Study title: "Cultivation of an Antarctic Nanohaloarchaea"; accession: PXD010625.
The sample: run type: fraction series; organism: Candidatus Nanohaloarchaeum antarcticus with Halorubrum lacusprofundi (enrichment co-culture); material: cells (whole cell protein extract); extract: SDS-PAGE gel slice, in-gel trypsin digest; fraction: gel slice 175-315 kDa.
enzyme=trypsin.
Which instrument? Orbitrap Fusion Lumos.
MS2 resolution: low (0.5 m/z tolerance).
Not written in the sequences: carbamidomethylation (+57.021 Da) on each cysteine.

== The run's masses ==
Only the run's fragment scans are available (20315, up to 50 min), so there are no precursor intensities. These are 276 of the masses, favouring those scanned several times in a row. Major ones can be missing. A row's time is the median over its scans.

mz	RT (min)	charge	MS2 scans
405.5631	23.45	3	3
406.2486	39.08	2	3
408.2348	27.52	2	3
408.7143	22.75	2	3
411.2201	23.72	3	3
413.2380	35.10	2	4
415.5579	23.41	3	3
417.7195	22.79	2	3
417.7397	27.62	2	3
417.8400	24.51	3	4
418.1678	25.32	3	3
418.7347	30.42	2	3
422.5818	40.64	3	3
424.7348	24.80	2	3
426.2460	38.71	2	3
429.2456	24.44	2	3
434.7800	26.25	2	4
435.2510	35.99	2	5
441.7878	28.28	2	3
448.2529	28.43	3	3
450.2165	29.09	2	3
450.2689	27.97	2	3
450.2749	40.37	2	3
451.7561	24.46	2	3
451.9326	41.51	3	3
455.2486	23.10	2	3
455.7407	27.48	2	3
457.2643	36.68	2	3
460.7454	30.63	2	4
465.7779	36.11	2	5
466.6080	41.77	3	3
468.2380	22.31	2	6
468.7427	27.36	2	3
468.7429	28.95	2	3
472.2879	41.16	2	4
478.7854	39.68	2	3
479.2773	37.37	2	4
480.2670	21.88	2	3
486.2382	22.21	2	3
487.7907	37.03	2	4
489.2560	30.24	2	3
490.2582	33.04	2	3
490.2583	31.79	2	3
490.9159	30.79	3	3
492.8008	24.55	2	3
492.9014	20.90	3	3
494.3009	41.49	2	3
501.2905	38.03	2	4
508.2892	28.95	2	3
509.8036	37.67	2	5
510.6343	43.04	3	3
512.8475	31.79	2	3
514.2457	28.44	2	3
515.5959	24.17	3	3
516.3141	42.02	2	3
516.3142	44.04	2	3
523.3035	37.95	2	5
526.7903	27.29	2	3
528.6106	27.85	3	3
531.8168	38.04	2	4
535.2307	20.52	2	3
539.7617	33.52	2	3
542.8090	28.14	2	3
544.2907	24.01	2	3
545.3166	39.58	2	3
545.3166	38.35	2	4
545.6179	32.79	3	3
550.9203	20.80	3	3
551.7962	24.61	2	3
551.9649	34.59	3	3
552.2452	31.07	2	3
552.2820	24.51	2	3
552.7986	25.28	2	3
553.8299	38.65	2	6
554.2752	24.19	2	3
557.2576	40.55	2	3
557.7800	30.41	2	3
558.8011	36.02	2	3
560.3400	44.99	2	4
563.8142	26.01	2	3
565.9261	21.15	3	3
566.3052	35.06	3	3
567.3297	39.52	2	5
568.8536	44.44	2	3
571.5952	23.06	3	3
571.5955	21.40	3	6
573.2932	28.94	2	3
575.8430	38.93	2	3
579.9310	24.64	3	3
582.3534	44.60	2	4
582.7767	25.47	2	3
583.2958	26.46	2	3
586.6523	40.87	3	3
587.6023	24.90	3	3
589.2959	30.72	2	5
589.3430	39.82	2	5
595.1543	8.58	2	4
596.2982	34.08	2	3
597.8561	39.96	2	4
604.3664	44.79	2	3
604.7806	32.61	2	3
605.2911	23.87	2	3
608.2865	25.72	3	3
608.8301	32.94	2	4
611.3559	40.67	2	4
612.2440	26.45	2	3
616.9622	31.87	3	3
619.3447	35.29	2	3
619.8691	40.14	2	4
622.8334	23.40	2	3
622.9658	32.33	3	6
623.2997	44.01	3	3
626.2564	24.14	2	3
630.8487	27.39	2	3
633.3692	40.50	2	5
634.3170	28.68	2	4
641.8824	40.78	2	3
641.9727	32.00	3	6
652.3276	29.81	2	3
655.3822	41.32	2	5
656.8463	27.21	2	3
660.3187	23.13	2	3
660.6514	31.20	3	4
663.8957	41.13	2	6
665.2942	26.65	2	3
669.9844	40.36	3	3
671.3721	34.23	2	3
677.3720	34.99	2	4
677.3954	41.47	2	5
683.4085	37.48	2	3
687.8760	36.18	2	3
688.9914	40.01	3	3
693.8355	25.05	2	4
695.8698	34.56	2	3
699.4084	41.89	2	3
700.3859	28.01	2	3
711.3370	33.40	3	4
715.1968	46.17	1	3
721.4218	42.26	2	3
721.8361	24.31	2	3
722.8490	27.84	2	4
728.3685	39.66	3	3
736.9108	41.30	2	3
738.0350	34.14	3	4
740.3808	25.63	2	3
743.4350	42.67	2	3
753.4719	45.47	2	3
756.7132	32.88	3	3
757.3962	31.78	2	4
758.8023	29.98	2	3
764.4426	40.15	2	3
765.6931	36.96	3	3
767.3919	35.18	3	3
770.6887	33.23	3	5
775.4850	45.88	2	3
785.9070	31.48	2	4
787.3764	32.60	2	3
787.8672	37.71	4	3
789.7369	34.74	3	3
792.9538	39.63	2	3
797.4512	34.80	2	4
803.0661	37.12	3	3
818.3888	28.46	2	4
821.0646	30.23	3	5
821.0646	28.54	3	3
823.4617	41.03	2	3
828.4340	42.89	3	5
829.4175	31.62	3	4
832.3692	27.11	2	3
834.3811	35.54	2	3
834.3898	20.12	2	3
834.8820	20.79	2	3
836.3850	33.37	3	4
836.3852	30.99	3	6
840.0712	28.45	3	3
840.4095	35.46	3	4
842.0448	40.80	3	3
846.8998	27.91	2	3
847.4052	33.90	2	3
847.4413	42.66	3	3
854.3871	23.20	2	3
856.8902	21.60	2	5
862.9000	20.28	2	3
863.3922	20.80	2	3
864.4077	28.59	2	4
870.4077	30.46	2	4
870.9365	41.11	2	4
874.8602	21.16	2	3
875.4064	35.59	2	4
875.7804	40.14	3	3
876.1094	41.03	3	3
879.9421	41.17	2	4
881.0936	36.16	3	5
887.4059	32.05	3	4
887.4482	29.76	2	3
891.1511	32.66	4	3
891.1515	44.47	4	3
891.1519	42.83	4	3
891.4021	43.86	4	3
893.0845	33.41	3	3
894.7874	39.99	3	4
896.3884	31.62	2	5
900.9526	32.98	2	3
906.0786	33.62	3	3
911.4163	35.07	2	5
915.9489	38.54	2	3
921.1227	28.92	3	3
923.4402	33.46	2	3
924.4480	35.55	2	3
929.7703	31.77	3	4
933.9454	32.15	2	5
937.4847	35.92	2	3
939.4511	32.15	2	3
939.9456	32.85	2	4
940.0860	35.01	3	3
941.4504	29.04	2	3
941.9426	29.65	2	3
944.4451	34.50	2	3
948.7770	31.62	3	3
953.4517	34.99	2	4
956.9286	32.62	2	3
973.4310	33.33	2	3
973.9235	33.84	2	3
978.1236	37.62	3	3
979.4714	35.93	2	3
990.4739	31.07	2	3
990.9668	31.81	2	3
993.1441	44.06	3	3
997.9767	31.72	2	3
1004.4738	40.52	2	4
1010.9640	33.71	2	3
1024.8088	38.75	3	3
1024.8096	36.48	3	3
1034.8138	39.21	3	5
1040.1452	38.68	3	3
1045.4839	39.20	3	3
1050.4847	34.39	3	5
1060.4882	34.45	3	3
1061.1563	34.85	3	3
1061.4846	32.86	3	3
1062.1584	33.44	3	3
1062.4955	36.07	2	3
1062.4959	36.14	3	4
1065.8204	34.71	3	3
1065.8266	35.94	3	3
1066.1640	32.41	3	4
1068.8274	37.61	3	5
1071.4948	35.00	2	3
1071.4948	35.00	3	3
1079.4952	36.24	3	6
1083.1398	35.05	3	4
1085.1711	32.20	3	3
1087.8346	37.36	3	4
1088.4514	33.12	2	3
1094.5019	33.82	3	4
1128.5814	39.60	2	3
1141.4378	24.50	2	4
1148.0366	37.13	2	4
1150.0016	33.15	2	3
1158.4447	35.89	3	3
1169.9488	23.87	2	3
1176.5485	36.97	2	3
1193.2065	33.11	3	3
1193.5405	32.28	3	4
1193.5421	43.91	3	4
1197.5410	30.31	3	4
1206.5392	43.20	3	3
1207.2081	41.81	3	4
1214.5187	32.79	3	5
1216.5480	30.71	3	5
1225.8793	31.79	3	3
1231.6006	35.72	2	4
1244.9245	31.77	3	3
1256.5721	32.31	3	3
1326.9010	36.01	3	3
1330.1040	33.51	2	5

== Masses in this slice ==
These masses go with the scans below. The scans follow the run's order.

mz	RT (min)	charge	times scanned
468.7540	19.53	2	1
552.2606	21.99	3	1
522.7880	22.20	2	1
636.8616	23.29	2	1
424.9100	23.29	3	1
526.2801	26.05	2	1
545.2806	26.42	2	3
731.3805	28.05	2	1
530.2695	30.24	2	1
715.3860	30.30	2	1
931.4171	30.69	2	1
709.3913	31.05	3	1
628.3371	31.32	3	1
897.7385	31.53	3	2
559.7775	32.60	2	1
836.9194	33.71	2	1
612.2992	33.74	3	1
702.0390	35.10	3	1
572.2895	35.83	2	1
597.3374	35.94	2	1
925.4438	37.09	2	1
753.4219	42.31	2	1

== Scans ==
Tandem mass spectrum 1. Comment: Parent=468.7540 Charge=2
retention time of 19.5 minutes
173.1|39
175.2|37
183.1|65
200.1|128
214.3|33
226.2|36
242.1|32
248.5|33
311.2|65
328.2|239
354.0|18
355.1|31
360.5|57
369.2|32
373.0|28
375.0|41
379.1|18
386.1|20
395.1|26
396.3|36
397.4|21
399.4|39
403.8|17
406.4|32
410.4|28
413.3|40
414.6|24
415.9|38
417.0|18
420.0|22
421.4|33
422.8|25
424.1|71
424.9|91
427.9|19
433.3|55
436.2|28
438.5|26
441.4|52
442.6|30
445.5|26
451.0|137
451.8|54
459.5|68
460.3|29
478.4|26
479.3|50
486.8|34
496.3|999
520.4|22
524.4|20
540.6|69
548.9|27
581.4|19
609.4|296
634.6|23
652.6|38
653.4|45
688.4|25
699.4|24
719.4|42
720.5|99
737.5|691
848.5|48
Annotation:
y4	496.3
y6	737.5
y5	609.4
b3	328.2
b2	200.1
y6-NH3	720.5
b3-NH3	311.2
b2-NH3	183.1
b4	441.4
y4-NH3	479.3
y7-NH3	848.5
y6-H2O	719.4
a4	413.3
y3	399.4
y1	175.2
y4-H2O	478.4
b5-H2O	520.4
Hits: {"AQQIPSHR": 0.99}

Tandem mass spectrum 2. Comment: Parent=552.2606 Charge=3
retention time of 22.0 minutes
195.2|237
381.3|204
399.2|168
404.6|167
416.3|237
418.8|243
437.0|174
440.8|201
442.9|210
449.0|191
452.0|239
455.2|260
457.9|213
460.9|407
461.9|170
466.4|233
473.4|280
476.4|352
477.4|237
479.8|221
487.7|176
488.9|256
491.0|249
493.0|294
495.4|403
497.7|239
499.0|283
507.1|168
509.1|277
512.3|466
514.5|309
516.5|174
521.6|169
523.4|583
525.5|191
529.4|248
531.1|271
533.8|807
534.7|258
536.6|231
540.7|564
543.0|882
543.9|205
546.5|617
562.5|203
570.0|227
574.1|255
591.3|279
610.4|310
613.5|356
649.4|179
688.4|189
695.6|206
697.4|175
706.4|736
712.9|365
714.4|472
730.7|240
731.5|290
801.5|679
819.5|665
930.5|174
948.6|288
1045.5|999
Annotation:
y9	1045.5
y6	706.4
y7	819.5
precursor-H2O³⁺	546.5
y9²⁺	523.4
y4	476.4
b6	610.4
y8	948.6
y5	591.3
y10²⁺	574.1
b8²⁺	418.8
b2	195.2
y12²⁺	695.6
b4	381.3
y6-H2O	688.4
Hits: {"GHADKTPELDDETAR": 0.99}

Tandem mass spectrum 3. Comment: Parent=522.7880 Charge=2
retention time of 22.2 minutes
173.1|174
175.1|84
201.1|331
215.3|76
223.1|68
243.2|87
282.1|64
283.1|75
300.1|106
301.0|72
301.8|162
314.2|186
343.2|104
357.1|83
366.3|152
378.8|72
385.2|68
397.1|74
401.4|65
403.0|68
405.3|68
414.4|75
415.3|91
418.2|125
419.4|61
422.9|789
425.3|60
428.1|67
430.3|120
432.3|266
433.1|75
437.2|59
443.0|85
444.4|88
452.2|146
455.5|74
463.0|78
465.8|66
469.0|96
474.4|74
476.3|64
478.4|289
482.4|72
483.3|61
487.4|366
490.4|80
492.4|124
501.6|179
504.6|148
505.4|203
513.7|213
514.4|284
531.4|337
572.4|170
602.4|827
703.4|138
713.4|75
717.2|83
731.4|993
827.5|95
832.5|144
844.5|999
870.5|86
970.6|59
Annotation:
y7	844.5
y6	731.4
y5	602.4
y7²⁺	422.9
y8²⁺	487.4
y4	531.4
b2	201.1
y3	432.3
precursor-H2O²⁺	513.7
b3	314.2
a2	173.1
y5²⁺	301.8
y6²⁺	366.3
y7-NH3	827.5
y3-NH3 or a4	415.3
b8	870.5
y1	175.1
y3 isotope	433.1
b4-H2O	425.3
Hits: {"AELEAVKER": 0.99}

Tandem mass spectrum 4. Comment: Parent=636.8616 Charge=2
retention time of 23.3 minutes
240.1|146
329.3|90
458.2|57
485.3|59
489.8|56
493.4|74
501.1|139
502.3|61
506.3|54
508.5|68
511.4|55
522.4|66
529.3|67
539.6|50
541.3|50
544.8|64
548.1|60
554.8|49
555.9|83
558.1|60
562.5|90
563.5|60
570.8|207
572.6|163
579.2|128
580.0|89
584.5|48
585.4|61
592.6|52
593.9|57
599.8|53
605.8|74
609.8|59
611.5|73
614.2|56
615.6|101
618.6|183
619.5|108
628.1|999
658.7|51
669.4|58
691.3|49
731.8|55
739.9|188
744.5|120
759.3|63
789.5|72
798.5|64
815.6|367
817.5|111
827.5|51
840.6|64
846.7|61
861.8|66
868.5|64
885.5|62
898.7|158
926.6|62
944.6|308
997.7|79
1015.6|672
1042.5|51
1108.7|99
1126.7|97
Annotation:
precursor-H2O²⁺	628.1
y9	1015.6
y7	815.6
y8	944.6
y10²⁺	572.6
b2-H2O	240.1
y6	744.5
y5	615.6
b10-H2O	1108.7
b10	1126.7
b3	329.3
y9-H2O	997.7
y9²⁺	508.5
b5	529.3
b8-NH3	868.5
y7-NH3	798.5
b8	885.5
y8-H2O	926.6
y4	502.3
y4-NH3	485.3
b4	458.2
Hits: {"EKAEAELNKLK": 0.99}

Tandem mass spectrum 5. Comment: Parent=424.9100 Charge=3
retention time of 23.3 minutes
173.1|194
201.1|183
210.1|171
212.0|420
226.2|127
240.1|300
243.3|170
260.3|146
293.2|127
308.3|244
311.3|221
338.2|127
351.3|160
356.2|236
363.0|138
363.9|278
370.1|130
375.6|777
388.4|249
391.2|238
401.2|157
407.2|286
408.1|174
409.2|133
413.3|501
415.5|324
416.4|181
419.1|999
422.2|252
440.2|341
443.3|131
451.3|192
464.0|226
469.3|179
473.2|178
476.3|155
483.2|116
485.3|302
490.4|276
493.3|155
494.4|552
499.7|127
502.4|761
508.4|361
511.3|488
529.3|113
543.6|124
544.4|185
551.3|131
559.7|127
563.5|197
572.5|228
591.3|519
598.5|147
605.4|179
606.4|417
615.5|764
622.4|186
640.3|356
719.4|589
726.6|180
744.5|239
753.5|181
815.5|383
The same neutral mass as scan 4, in a different charge state and at about the same time. Shared peaks include that scan's b5, y4, y5, y6, y7, y9²⁺ and y10²⁺.
Annotation:
precursor-H2O³⁺	419.1
y5	615.5
y4	502.4
y7	815.5
y9²⁺	508.4
b4-H2O	440.2
y3	388.4
y5²⁺	308.3
y6	744.5
y10²⁺	572.5
b7-H2O	753.5
y2	260.3
b8²⁺	443.3
b5	529.3
Hits: {"EKAEAELNKLK": 0.99}

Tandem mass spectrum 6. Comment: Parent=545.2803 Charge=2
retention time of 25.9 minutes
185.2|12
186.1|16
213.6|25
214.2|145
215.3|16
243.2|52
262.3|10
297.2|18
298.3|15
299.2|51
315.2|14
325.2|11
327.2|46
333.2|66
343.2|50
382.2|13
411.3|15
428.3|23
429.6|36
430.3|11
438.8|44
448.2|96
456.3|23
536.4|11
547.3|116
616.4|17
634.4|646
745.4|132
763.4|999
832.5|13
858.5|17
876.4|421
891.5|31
Annotation:
y7	763.4
y6	634.4
y8	876.4
b3	214.2
y7-H2O	745.4
y5	547.3
y4	448.2
y3	333.2
a4	299.2
b4	327.2
y8²⁺	438.8
a5	428.3
b5	456.3
Hits: {"GGVIESVDASR": 0.99}

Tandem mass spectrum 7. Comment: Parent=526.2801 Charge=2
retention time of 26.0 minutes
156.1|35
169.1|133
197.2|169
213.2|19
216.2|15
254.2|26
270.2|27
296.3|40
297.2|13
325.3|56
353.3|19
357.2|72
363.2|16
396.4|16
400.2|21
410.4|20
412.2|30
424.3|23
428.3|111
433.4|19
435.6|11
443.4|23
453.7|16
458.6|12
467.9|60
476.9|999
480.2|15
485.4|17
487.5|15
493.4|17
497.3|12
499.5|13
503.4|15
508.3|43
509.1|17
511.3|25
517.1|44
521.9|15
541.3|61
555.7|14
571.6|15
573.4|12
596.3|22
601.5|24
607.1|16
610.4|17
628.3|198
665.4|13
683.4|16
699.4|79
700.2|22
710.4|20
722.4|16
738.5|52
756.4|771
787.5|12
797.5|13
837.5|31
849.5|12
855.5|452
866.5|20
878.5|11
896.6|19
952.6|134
Annotation:
y11²⁺	476.9
y9	756.4
y10	855.5
y7	628.3
b2	197.2
y11	952.6
a2	169.1
y5	428.3
y8	699.4
y4	357.2
y6	541.3
a4	325.3
y9-H2O	738.5
b3	296.3
y1	156.1
y10-H2O	837.5
y3	270.2
b6	511.3
b5	424.3
y8 isotope	700.2
a7	596.3
Hits: {"VPVGASLASGGH": 0.99}

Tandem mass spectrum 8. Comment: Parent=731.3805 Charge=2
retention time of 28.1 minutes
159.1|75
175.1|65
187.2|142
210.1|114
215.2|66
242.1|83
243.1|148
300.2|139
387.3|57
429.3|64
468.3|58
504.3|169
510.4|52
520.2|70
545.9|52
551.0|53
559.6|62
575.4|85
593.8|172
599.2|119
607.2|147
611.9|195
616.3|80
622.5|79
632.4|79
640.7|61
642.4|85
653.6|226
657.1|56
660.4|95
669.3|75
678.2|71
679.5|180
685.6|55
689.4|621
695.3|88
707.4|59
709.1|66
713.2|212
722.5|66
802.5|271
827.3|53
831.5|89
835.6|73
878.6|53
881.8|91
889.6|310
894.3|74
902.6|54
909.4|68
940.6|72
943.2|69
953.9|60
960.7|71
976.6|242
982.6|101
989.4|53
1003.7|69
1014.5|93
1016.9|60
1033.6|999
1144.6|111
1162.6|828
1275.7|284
Annotation:
y10	1033.6
y11	1162.6
y6	689.4
y8	889.6
y12	1275.7
y7	802.5
y9	976.6
y4	504.3
b2	187.2
b3	300.2
y11-H2O	1144.6
b7	660.4
b7-H2O	642.4
y5	632.4
a2	159.1
b10-H2O	940.6
precursor-H2O²⁺	722.5
y1	175.1
b4	429.3
b5-H2O	468.3
y3-H2O	387.3
Hits: {"SVIEGSSIGQVETR": 0.99}

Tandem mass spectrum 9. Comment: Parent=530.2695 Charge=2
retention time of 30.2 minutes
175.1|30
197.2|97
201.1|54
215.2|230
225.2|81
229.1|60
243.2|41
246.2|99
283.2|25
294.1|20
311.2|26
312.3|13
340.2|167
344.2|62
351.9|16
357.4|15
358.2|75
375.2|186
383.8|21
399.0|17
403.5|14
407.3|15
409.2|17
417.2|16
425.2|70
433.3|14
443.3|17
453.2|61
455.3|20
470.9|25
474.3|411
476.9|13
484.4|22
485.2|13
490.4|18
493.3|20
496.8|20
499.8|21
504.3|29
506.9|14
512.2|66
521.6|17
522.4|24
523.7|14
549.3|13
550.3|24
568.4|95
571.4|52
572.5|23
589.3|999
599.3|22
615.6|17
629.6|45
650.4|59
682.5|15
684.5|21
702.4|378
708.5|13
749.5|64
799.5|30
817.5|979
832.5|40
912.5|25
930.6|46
Annotation:
y5	589.3
y7	817.5
y4	474.3
y6	702.4
a2	215.2
y3	375.2
b3-H2O	340.2
y2	246.2
b5-H2O	568.4
b2-H2O	225.2
b4-H2O	453.2
y8	930.6
b2	243.2
y1	175.1
y7-H2O	799.5
y8-H2O	912.5
Hits: {"ELDLDVEAR": 0.99}

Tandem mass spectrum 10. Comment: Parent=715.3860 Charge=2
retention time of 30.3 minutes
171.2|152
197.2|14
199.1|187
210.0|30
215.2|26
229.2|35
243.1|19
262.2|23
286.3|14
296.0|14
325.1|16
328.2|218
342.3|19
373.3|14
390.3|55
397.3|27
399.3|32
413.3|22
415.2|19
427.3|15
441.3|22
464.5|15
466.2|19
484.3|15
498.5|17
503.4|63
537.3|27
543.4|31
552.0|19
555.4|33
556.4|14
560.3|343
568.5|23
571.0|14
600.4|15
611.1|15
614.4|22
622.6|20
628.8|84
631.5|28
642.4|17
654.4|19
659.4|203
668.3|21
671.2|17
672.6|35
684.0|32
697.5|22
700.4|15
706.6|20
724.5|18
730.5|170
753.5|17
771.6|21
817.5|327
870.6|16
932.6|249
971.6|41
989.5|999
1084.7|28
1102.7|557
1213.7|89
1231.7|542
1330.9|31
Annotation:
y10	989.5
y11	1102.7
y12	1231.7
y5	560.3
y8	817.5
y9	932.6
b3	328.2
y6	659.4
b2	199.1
y7	730.5
a2	171.2
y12-H2O	1213.7
y4	503.4
y3	390.3
y10-H2O	971.6
y13	1330.9
y11-H2O	1084.7
y2	262.2
b4	441.3
a4	413.3
b8	771.6
precursor-H2O²⁺	706.6
b8-H2O	753.5
b7	700.4
Hits: {"VVELGDSAVGLQSR": 0.99}

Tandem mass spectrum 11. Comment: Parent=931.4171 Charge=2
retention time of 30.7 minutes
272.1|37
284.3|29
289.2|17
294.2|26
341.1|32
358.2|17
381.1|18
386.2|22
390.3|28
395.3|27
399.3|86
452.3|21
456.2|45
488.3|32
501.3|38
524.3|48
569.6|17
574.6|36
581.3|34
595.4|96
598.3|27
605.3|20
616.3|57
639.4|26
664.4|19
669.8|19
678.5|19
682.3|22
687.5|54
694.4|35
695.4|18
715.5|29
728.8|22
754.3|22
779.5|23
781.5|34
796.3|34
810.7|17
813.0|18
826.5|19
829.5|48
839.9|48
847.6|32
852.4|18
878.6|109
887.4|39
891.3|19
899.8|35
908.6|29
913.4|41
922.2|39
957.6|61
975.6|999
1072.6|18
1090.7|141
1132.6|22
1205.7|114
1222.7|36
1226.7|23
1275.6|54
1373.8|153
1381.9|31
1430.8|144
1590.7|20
Annotation:
y9	975.6
y13	1373.8
y14	1430.8
y10	1090.7
y11	1205.7
y8	878.6
y5	595.4
y9-H2O	957.6
y13²⁺	687.5
y4	524.3
b9	887.4
b3	272.1
y6	694.4
y7	781.5
y9²⁺	488.3
y3	395.3
y2	294.2
b7-H2O	639.4
b8-H2O	754.3
y15	1590.7
y6 isotope	695.4
y10-H2O	1072.6
Hits: {"GDVCGPADDPPSVAETFK": 0.99}

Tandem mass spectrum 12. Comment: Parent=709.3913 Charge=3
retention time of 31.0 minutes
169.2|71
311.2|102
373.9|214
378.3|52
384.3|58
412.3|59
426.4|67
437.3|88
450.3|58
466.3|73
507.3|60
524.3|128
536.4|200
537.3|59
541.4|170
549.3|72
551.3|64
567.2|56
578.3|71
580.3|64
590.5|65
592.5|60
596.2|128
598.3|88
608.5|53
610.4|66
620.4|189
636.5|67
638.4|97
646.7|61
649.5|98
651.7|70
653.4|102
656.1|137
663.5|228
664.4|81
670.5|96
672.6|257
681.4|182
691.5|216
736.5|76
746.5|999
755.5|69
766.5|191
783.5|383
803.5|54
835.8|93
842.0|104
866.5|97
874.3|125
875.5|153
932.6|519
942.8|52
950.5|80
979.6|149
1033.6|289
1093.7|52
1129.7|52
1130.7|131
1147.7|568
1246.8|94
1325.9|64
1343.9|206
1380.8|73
Annotation:
y6	746.5
y10	1147.7
y8	932.6
b7	783.5
y9	1033.6
y12²⁺	672.6
y12-H2O²⁺	663.5
y6²⁺	373.9
y12	1343.9
y4	536.4
b7-NH3	766.5
y7	875.5
b9	979.6
y10-NH3	1130.7
b6-NH3	653.4
y5	649.5
b6	670.5
y11	1246.8
y3	437.3
b11²⁺	598.3
b13	1380.8
a7	755.5
y12-H2O	1325.9
y4 isotope	537.3
y17²⁺	942.8
b10	1093.7
y10-H2O	1129.7
Hits: {"IEKNQGIPVNTGEPIVVYR": 0.99}

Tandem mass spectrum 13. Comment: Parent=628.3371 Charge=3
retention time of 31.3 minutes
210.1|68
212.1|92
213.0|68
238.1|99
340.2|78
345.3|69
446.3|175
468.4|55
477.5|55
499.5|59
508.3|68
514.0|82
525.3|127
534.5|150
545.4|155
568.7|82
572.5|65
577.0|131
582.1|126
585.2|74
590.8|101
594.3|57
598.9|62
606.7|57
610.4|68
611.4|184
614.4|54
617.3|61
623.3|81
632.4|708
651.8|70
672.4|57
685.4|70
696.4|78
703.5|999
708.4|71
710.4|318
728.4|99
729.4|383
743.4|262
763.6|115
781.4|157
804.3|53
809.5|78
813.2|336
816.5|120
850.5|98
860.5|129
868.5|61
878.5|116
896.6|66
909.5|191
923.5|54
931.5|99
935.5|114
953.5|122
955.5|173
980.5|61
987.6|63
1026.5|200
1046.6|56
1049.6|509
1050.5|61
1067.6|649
Annotation:
y7	703.5
y6	632.4
b10	1067.6
b10-H2O	1049.6
y16²⁺	813.2
b6-H2O or b14-H2O²⁺	710.4
b5-H2O	611.4
y4	446.3
y5	545.4
b10²⁺	534.5
b10-H2O²⁺	525.3
b9	953.5
y8	816.5
b8-H2O	878.5
y15²⁺	763.6
b9-H2O	935.5
b11²⁺	590.8
b6	728.4
b3-H2O	340.2
y7-H2O	685.4
y3	345.3
b8	896.6
y10	987.6
b9-H2O²⁺	468.4
b9²⁺	477.5
y6-H2O	614.4
Hits: {"EEVDRVPAGNIASVTGLR": 0.99}

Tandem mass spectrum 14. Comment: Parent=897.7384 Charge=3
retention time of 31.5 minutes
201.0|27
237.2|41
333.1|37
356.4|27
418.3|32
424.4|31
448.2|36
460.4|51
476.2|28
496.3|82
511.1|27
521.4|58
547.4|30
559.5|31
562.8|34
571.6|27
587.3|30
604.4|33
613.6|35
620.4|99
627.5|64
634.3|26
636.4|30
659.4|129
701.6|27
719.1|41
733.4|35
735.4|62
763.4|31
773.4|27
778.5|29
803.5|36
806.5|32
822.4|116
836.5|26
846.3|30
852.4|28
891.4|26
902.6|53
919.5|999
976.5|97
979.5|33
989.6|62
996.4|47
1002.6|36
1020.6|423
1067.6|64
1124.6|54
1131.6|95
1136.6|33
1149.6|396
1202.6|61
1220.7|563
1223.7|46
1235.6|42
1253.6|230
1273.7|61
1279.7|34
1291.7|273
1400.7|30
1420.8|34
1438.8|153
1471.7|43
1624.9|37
Annotation:
y7	919.5
y10	1220.7
y8	1020.6
y9	1149.6
y11	1291.7
b11	1253.6
y12	1438.8
y5	659.4
y6	822.4
b5	620.4
y9-H2O	1131.6
y4	496.3
b9	1067.6
b11²⁺	627.5
b6	735.4
y11-H2O	1273.7
y10-H2O	1202.6
b4	521.4
b10	1124.6
y7-NH3	902.6
y7²⁺	460.4
b8	996.4
b21²⁺	1223.7
b13	1471.7
b11-H2O	1235.6
a2	237.2
y14	1624.9
y8-H2O	1002.6
y12-H2O	1420.8
b12	1400.7
b7	836.5
Hits: {"TYKQVDTCAGEFAAETPYYYSAR": 0.99}

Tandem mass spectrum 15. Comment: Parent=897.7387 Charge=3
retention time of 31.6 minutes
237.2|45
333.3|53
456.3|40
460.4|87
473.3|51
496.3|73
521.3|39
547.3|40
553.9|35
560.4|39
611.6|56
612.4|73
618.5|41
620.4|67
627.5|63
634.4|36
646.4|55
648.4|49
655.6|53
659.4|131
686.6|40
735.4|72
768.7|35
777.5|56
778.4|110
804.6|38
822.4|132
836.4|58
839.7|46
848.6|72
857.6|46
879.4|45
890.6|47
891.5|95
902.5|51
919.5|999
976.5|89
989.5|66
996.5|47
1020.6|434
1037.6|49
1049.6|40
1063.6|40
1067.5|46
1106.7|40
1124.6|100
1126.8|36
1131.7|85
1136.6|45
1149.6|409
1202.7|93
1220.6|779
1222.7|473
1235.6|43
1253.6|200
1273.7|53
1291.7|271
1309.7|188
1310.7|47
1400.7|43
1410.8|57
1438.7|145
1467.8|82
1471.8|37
The same precursor as scan 14 and at about the same time. Shared peaks include that scan's y6, y7, y7²⁺, y8, y9, y10, y11 and y12.
Annotation:
y7	919.5
y10	1220.6
y8	1020.6
y9	1149.6
y11	1291.7
b11	1253.6
y12	1438.7
y6	822.4
y5	659.4
b10	1124.6
y10-H2O	1202.7
y7²⁺	460.4
y9-H2O	1131.7
y4	496.3
b6	735.4
y15²⁺	848.6
b5	620.4
b11²⁺	627.5
y11²⁺	646.4
y3	333.3
y7-NH3	902.5
b8	996.5
b9	1067.5
a2	237.2
b12	1400.7
b11-H2O	1235.6
b9-H2O	1049.6
b4	521.3
b13	1471.8
Hits: {"TYKQVDTCAGEFAAETPYYYSAR": 0.99}

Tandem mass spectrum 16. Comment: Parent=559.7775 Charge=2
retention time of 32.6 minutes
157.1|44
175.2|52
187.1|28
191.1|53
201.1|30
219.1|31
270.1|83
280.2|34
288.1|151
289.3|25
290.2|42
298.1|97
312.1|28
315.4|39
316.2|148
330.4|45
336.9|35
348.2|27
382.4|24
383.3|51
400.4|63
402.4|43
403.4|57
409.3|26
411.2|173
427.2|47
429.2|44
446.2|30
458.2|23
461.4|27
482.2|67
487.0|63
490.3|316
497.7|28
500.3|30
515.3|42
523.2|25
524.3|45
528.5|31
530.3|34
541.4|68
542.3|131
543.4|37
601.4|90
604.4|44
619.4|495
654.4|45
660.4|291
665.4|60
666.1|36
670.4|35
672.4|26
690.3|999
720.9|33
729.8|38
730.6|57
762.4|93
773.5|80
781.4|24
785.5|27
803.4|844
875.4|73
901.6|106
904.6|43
Annotation:
y6	690.3
y7	803.4
y5	619.4
y4	490.3
b3-H2O	411.2
a2	288.1
b2	316.2
b2-H2O	298.1
a5 or y5-H2O	601.4
b4-H2O	482.2
y3	403.4
y1	175.2
b3	429.2
y2	290.2
b4	500.3
y7-H2O	785.5
y6-H2O	672.4
Hits: {"EWLAESLDR": 0.99}

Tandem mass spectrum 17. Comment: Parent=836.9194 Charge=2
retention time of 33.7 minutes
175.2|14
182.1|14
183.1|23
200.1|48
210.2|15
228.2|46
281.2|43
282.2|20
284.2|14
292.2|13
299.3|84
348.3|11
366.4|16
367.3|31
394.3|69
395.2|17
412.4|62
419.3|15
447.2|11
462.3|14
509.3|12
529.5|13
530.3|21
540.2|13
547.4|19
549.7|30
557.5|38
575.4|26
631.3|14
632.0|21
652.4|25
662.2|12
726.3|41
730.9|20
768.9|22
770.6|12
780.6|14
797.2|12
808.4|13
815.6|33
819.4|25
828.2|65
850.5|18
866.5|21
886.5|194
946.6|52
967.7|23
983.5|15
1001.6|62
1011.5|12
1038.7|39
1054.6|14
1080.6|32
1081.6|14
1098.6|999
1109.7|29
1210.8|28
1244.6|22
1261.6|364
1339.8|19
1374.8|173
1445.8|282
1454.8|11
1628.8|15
Annotation:
y9	1098.6
y10	1261.6
y12	1445.8
y7	886.5
y11	1374.8
b3	299.3
b4-H2O	394.3
precursor-H2O²⁺	828.2
y8	1001.6
b4	412.4
a2	200.1
b2	228.2
b3-H2O	281.2
b5-H2O	557.5
y6	815.6
y9-H2O	1080.6
y9²⁺	549.7
b5	575.4
y5	652.4
y10-NH3	1244.6
b2-H2O	210.2
y1	175.2
Hits: {"QVALYPDAYTNYVR": 0.80, "QVAIYPDAYTNYVR": 0.20}

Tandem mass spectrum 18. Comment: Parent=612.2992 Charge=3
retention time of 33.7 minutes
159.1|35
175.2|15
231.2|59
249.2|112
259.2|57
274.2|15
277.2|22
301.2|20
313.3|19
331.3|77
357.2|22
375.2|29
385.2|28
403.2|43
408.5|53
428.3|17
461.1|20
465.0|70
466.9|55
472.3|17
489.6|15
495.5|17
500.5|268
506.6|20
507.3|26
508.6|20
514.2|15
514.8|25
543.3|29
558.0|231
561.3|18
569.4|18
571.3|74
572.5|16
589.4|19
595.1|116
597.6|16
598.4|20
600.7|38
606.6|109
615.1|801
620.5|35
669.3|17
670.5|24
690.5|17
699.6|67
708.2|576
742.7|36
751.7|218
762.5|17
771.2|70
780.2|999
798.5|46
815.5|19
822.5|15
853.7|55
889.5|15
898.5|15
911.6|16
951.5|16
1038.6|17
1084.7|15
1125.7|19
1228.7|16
Annotation:
y15²⁺	780.2
y12²⁺	615.1
y13²⁺	708.2
y10²⁺	500.5
y11²⁺	558.0
y14²⁺	751.7
a2	249.2
y2	331.3
y9²⁺	465.0
b2-H2O	259.2
y16²⁺	853.7
y8²⁺	408.5
y8-NH3	798.5
b4-H2O	403.2
imm. W	159.1
b2	277.2
y8	815.5
Hits: {"EFGSWNDALGAAGIDRR": 0.99}

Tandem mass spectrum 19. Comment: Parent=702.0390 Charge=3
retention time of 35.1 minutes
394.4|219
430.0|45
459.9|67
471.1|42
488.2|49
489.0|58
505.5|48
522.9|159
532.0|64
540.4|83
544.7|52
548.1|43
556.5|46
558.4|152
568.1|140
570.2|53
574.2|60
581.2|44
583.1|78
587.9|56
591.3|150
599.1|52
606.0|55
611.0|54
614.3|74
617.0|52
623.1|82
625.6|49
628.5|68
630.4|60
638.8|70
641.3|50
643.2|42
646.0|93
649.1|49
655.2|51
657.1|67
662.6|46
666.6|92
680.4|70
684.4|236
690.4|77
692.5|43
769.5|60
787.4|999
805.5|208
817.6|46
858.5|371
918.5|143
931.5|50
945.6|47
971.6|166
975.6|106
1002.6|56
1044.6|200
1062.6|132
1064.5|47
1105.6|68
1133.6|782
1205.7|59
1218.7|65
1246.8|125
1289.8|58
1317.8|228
Annotation:
y8	787.4
b11	1133.6
y9	858.5
b13	1317.8
y8²⁺ or b7-H2O²⁺	394.4
b7	805.5
b10-H2O	1044.6
y10	971.6
b10-H2O²⁺	522.9
b11-H2O²⁺	558.4
y6	591.3
b8	918.5
b10	1062.6
b12	1246.8
b9	975.6
y7	690.4
b8²⁺	459.9
b10²⁺	532.0
b5-NH3	630.4
y8-H2O	769.5
Hits: {"DIDRFSAIGSALAPVSNAATK": 0.90}

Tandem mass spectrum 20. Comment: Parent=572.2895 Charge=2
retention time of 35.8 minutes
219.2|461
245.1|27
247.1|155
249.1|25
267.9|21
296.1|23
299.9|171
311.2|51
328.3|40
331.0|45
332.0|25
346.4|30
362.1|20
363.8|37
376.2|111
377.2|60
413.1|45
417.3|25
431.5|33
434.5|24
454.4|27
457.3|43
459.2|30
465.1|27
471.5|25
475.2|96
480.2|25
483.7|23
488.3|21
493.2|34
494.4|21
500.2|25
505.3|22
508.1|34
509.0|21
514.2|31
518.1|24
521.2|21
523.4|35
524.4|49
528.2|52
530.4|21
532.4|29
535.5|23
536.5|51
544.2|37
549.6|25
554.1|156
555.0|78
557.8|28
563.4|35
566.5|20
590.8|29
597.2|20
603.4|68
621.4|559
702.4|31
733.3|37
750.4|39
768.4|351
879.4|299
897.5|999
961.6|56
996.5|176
Annotation:
y7	897.5
y5	621.4
a2	219.2
y6	768.4
y7-H2O	879.4
y8	996.5
b2	247.1
b3	376.2
b4	523.4
b4-H2O	505.3
Hits: {"FVEFPFTEK": 0.99}

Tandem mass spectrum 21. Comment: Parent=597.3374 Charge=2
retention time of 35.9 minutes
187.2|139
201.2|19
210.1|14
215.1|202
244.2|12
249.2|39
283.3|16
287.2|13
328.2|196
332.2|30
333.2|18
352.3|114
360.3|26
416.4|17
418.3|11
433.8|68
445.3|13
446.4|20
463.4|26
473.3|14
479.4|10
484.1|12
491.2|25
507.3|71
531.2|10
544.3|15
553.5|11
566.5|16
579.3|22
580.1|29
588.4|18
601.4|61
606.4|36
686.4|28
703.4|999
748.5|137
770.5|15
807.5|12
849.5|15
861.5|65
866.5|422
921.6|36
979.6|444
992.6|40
Annotation:
y6	703.4
y8	979.6
y7	866.5
b2	215.1
b3	328.2
a2	187.2
y6²⁺	352.3
y4	507.3
y7²⁺	433.8
y5	606.4
y6-NH3	686.4
y3	360.3
a4	463.4
b4	491.2
Hits: {"TLLYPVFGQR": 0.99}

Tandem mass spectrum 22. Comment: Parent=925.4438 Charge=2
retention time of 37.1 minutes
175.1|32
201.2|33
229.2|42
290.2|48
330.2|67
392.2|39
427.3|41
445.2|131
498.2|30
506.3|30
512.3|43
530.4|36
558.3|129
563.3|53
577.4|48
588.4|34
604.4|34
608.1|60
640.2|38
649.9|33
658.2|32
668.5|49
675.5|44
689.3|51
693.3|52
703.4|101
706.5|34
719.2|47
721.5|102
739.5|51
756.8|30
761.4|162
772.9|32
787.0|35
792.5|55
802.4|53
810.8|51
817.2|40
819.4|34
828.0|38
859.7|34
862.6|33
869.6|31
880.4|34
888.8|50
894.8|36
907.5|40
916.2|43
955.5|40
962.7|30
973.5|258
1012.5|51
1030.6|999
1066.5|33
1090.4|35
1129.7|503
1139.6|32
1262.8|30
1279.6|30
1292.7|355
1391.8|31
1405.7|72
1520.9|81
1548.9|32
Annotation:
y10	1030.6
y11	1129.7
y12	1292.7
y9	973.5
y7	761.4
b4	445.2
b5	558.3
b6	721.5
b6-H2O	703.4
y14	1520.9
y13	1405.7
b3	330.2
a7	792.5
b7-H2O	802.4
y10-H2O	1012.5
y5	577.4
y2	290.2
b2	229.2
b4-H2O	427.3
y9-H2O	955.5
a5	530.4
a2	201.2
y1	175.1
y4	506.3
Hits: {"DLTDLYVGPDALATDDR": 0.99}

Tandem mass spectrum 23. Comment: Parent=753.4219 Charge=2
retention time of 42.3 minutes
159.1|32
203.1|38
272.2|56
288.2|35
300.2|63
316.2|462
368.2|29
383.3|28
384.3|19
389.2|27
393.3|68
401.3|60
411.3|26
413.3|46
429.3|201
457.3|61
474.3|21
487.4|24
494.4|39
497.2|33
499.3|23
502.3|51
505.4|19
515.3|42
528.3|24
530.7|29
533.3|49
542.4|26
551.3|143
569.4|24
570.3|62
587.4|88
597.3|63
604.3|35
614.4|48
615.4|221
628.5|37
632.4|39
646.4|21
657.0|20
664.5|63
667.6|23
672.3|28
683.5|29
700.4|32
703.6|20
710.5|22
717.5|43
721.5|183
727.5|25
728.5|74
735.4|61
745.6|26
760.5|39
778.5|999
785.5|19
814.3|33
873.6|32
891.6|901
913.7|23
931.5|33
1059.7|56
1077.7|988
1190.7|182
Annotation:
y8	778.5
y10	1077.7
y9	891.6
b3	316.2
b5	615.4
b4	429.3
y7	721.5
y11	1190.7
y5	551.3
a5	587.4
b6	728.5
y3	393.3
b5-H2O	597.3
y6	664.5
a4	401.3
y10-H2O	1059.7
y5-H2O	533.3
y4	494.4
y8-H2O	760.5
b2	203.1
a3	288.2
y9-H2O	873.6
a6	700.4
imm. W	159.1
b4-H2O	411.3
b6-H2O	710.5
y6-H2O	646.4
y7-H2O	703.6
b7	785.5
Hits: {"SDLLWIGGIGTFVK": 0.99}

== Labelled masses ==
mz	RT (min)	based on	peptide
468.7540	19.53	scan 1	AQQIPSHR
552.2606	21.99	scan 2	GHADKTPELDDETAR
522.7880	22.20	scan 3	AELEAVKER
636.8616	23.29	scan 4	EKAEAELNKLK
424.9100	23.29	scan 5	EKAEAELNKLK
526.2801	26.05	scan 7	VPVGASLASGGH
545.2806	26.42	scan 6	GGVIESVDASR
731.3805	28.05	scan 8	SVIEGSSIGQVETR
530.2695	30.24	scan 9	ELDLDVEAR
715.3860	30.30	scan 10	VVELGDSAVGLQSR
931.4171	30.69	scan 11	GDVCGPADDPPSVAETFK
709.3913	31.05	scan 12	IEKNQGIPVNTGEPIVVYR
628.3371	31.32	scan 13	EEVDRVPAGNIASVTGLR
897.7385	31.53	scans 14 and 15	TYKQVDTCAGEFAAETPYYYSAR
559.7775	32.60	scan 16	EWLAESLDR
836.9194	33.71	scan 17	QVALYPDAYTNYVR (I or L uncertain)
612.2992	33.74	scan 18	EFGSWNDALGAAGIDRR
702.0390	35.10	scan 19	DIDRFSAIGSALAPVSNAATK
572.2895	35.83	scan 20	FVEFPFTEK
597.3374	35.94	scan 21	TLLYPVFGQR
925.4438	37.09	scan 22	DLTDLYVGPDALATDDR
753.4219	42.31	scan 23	SDLLWIGGIGTFVK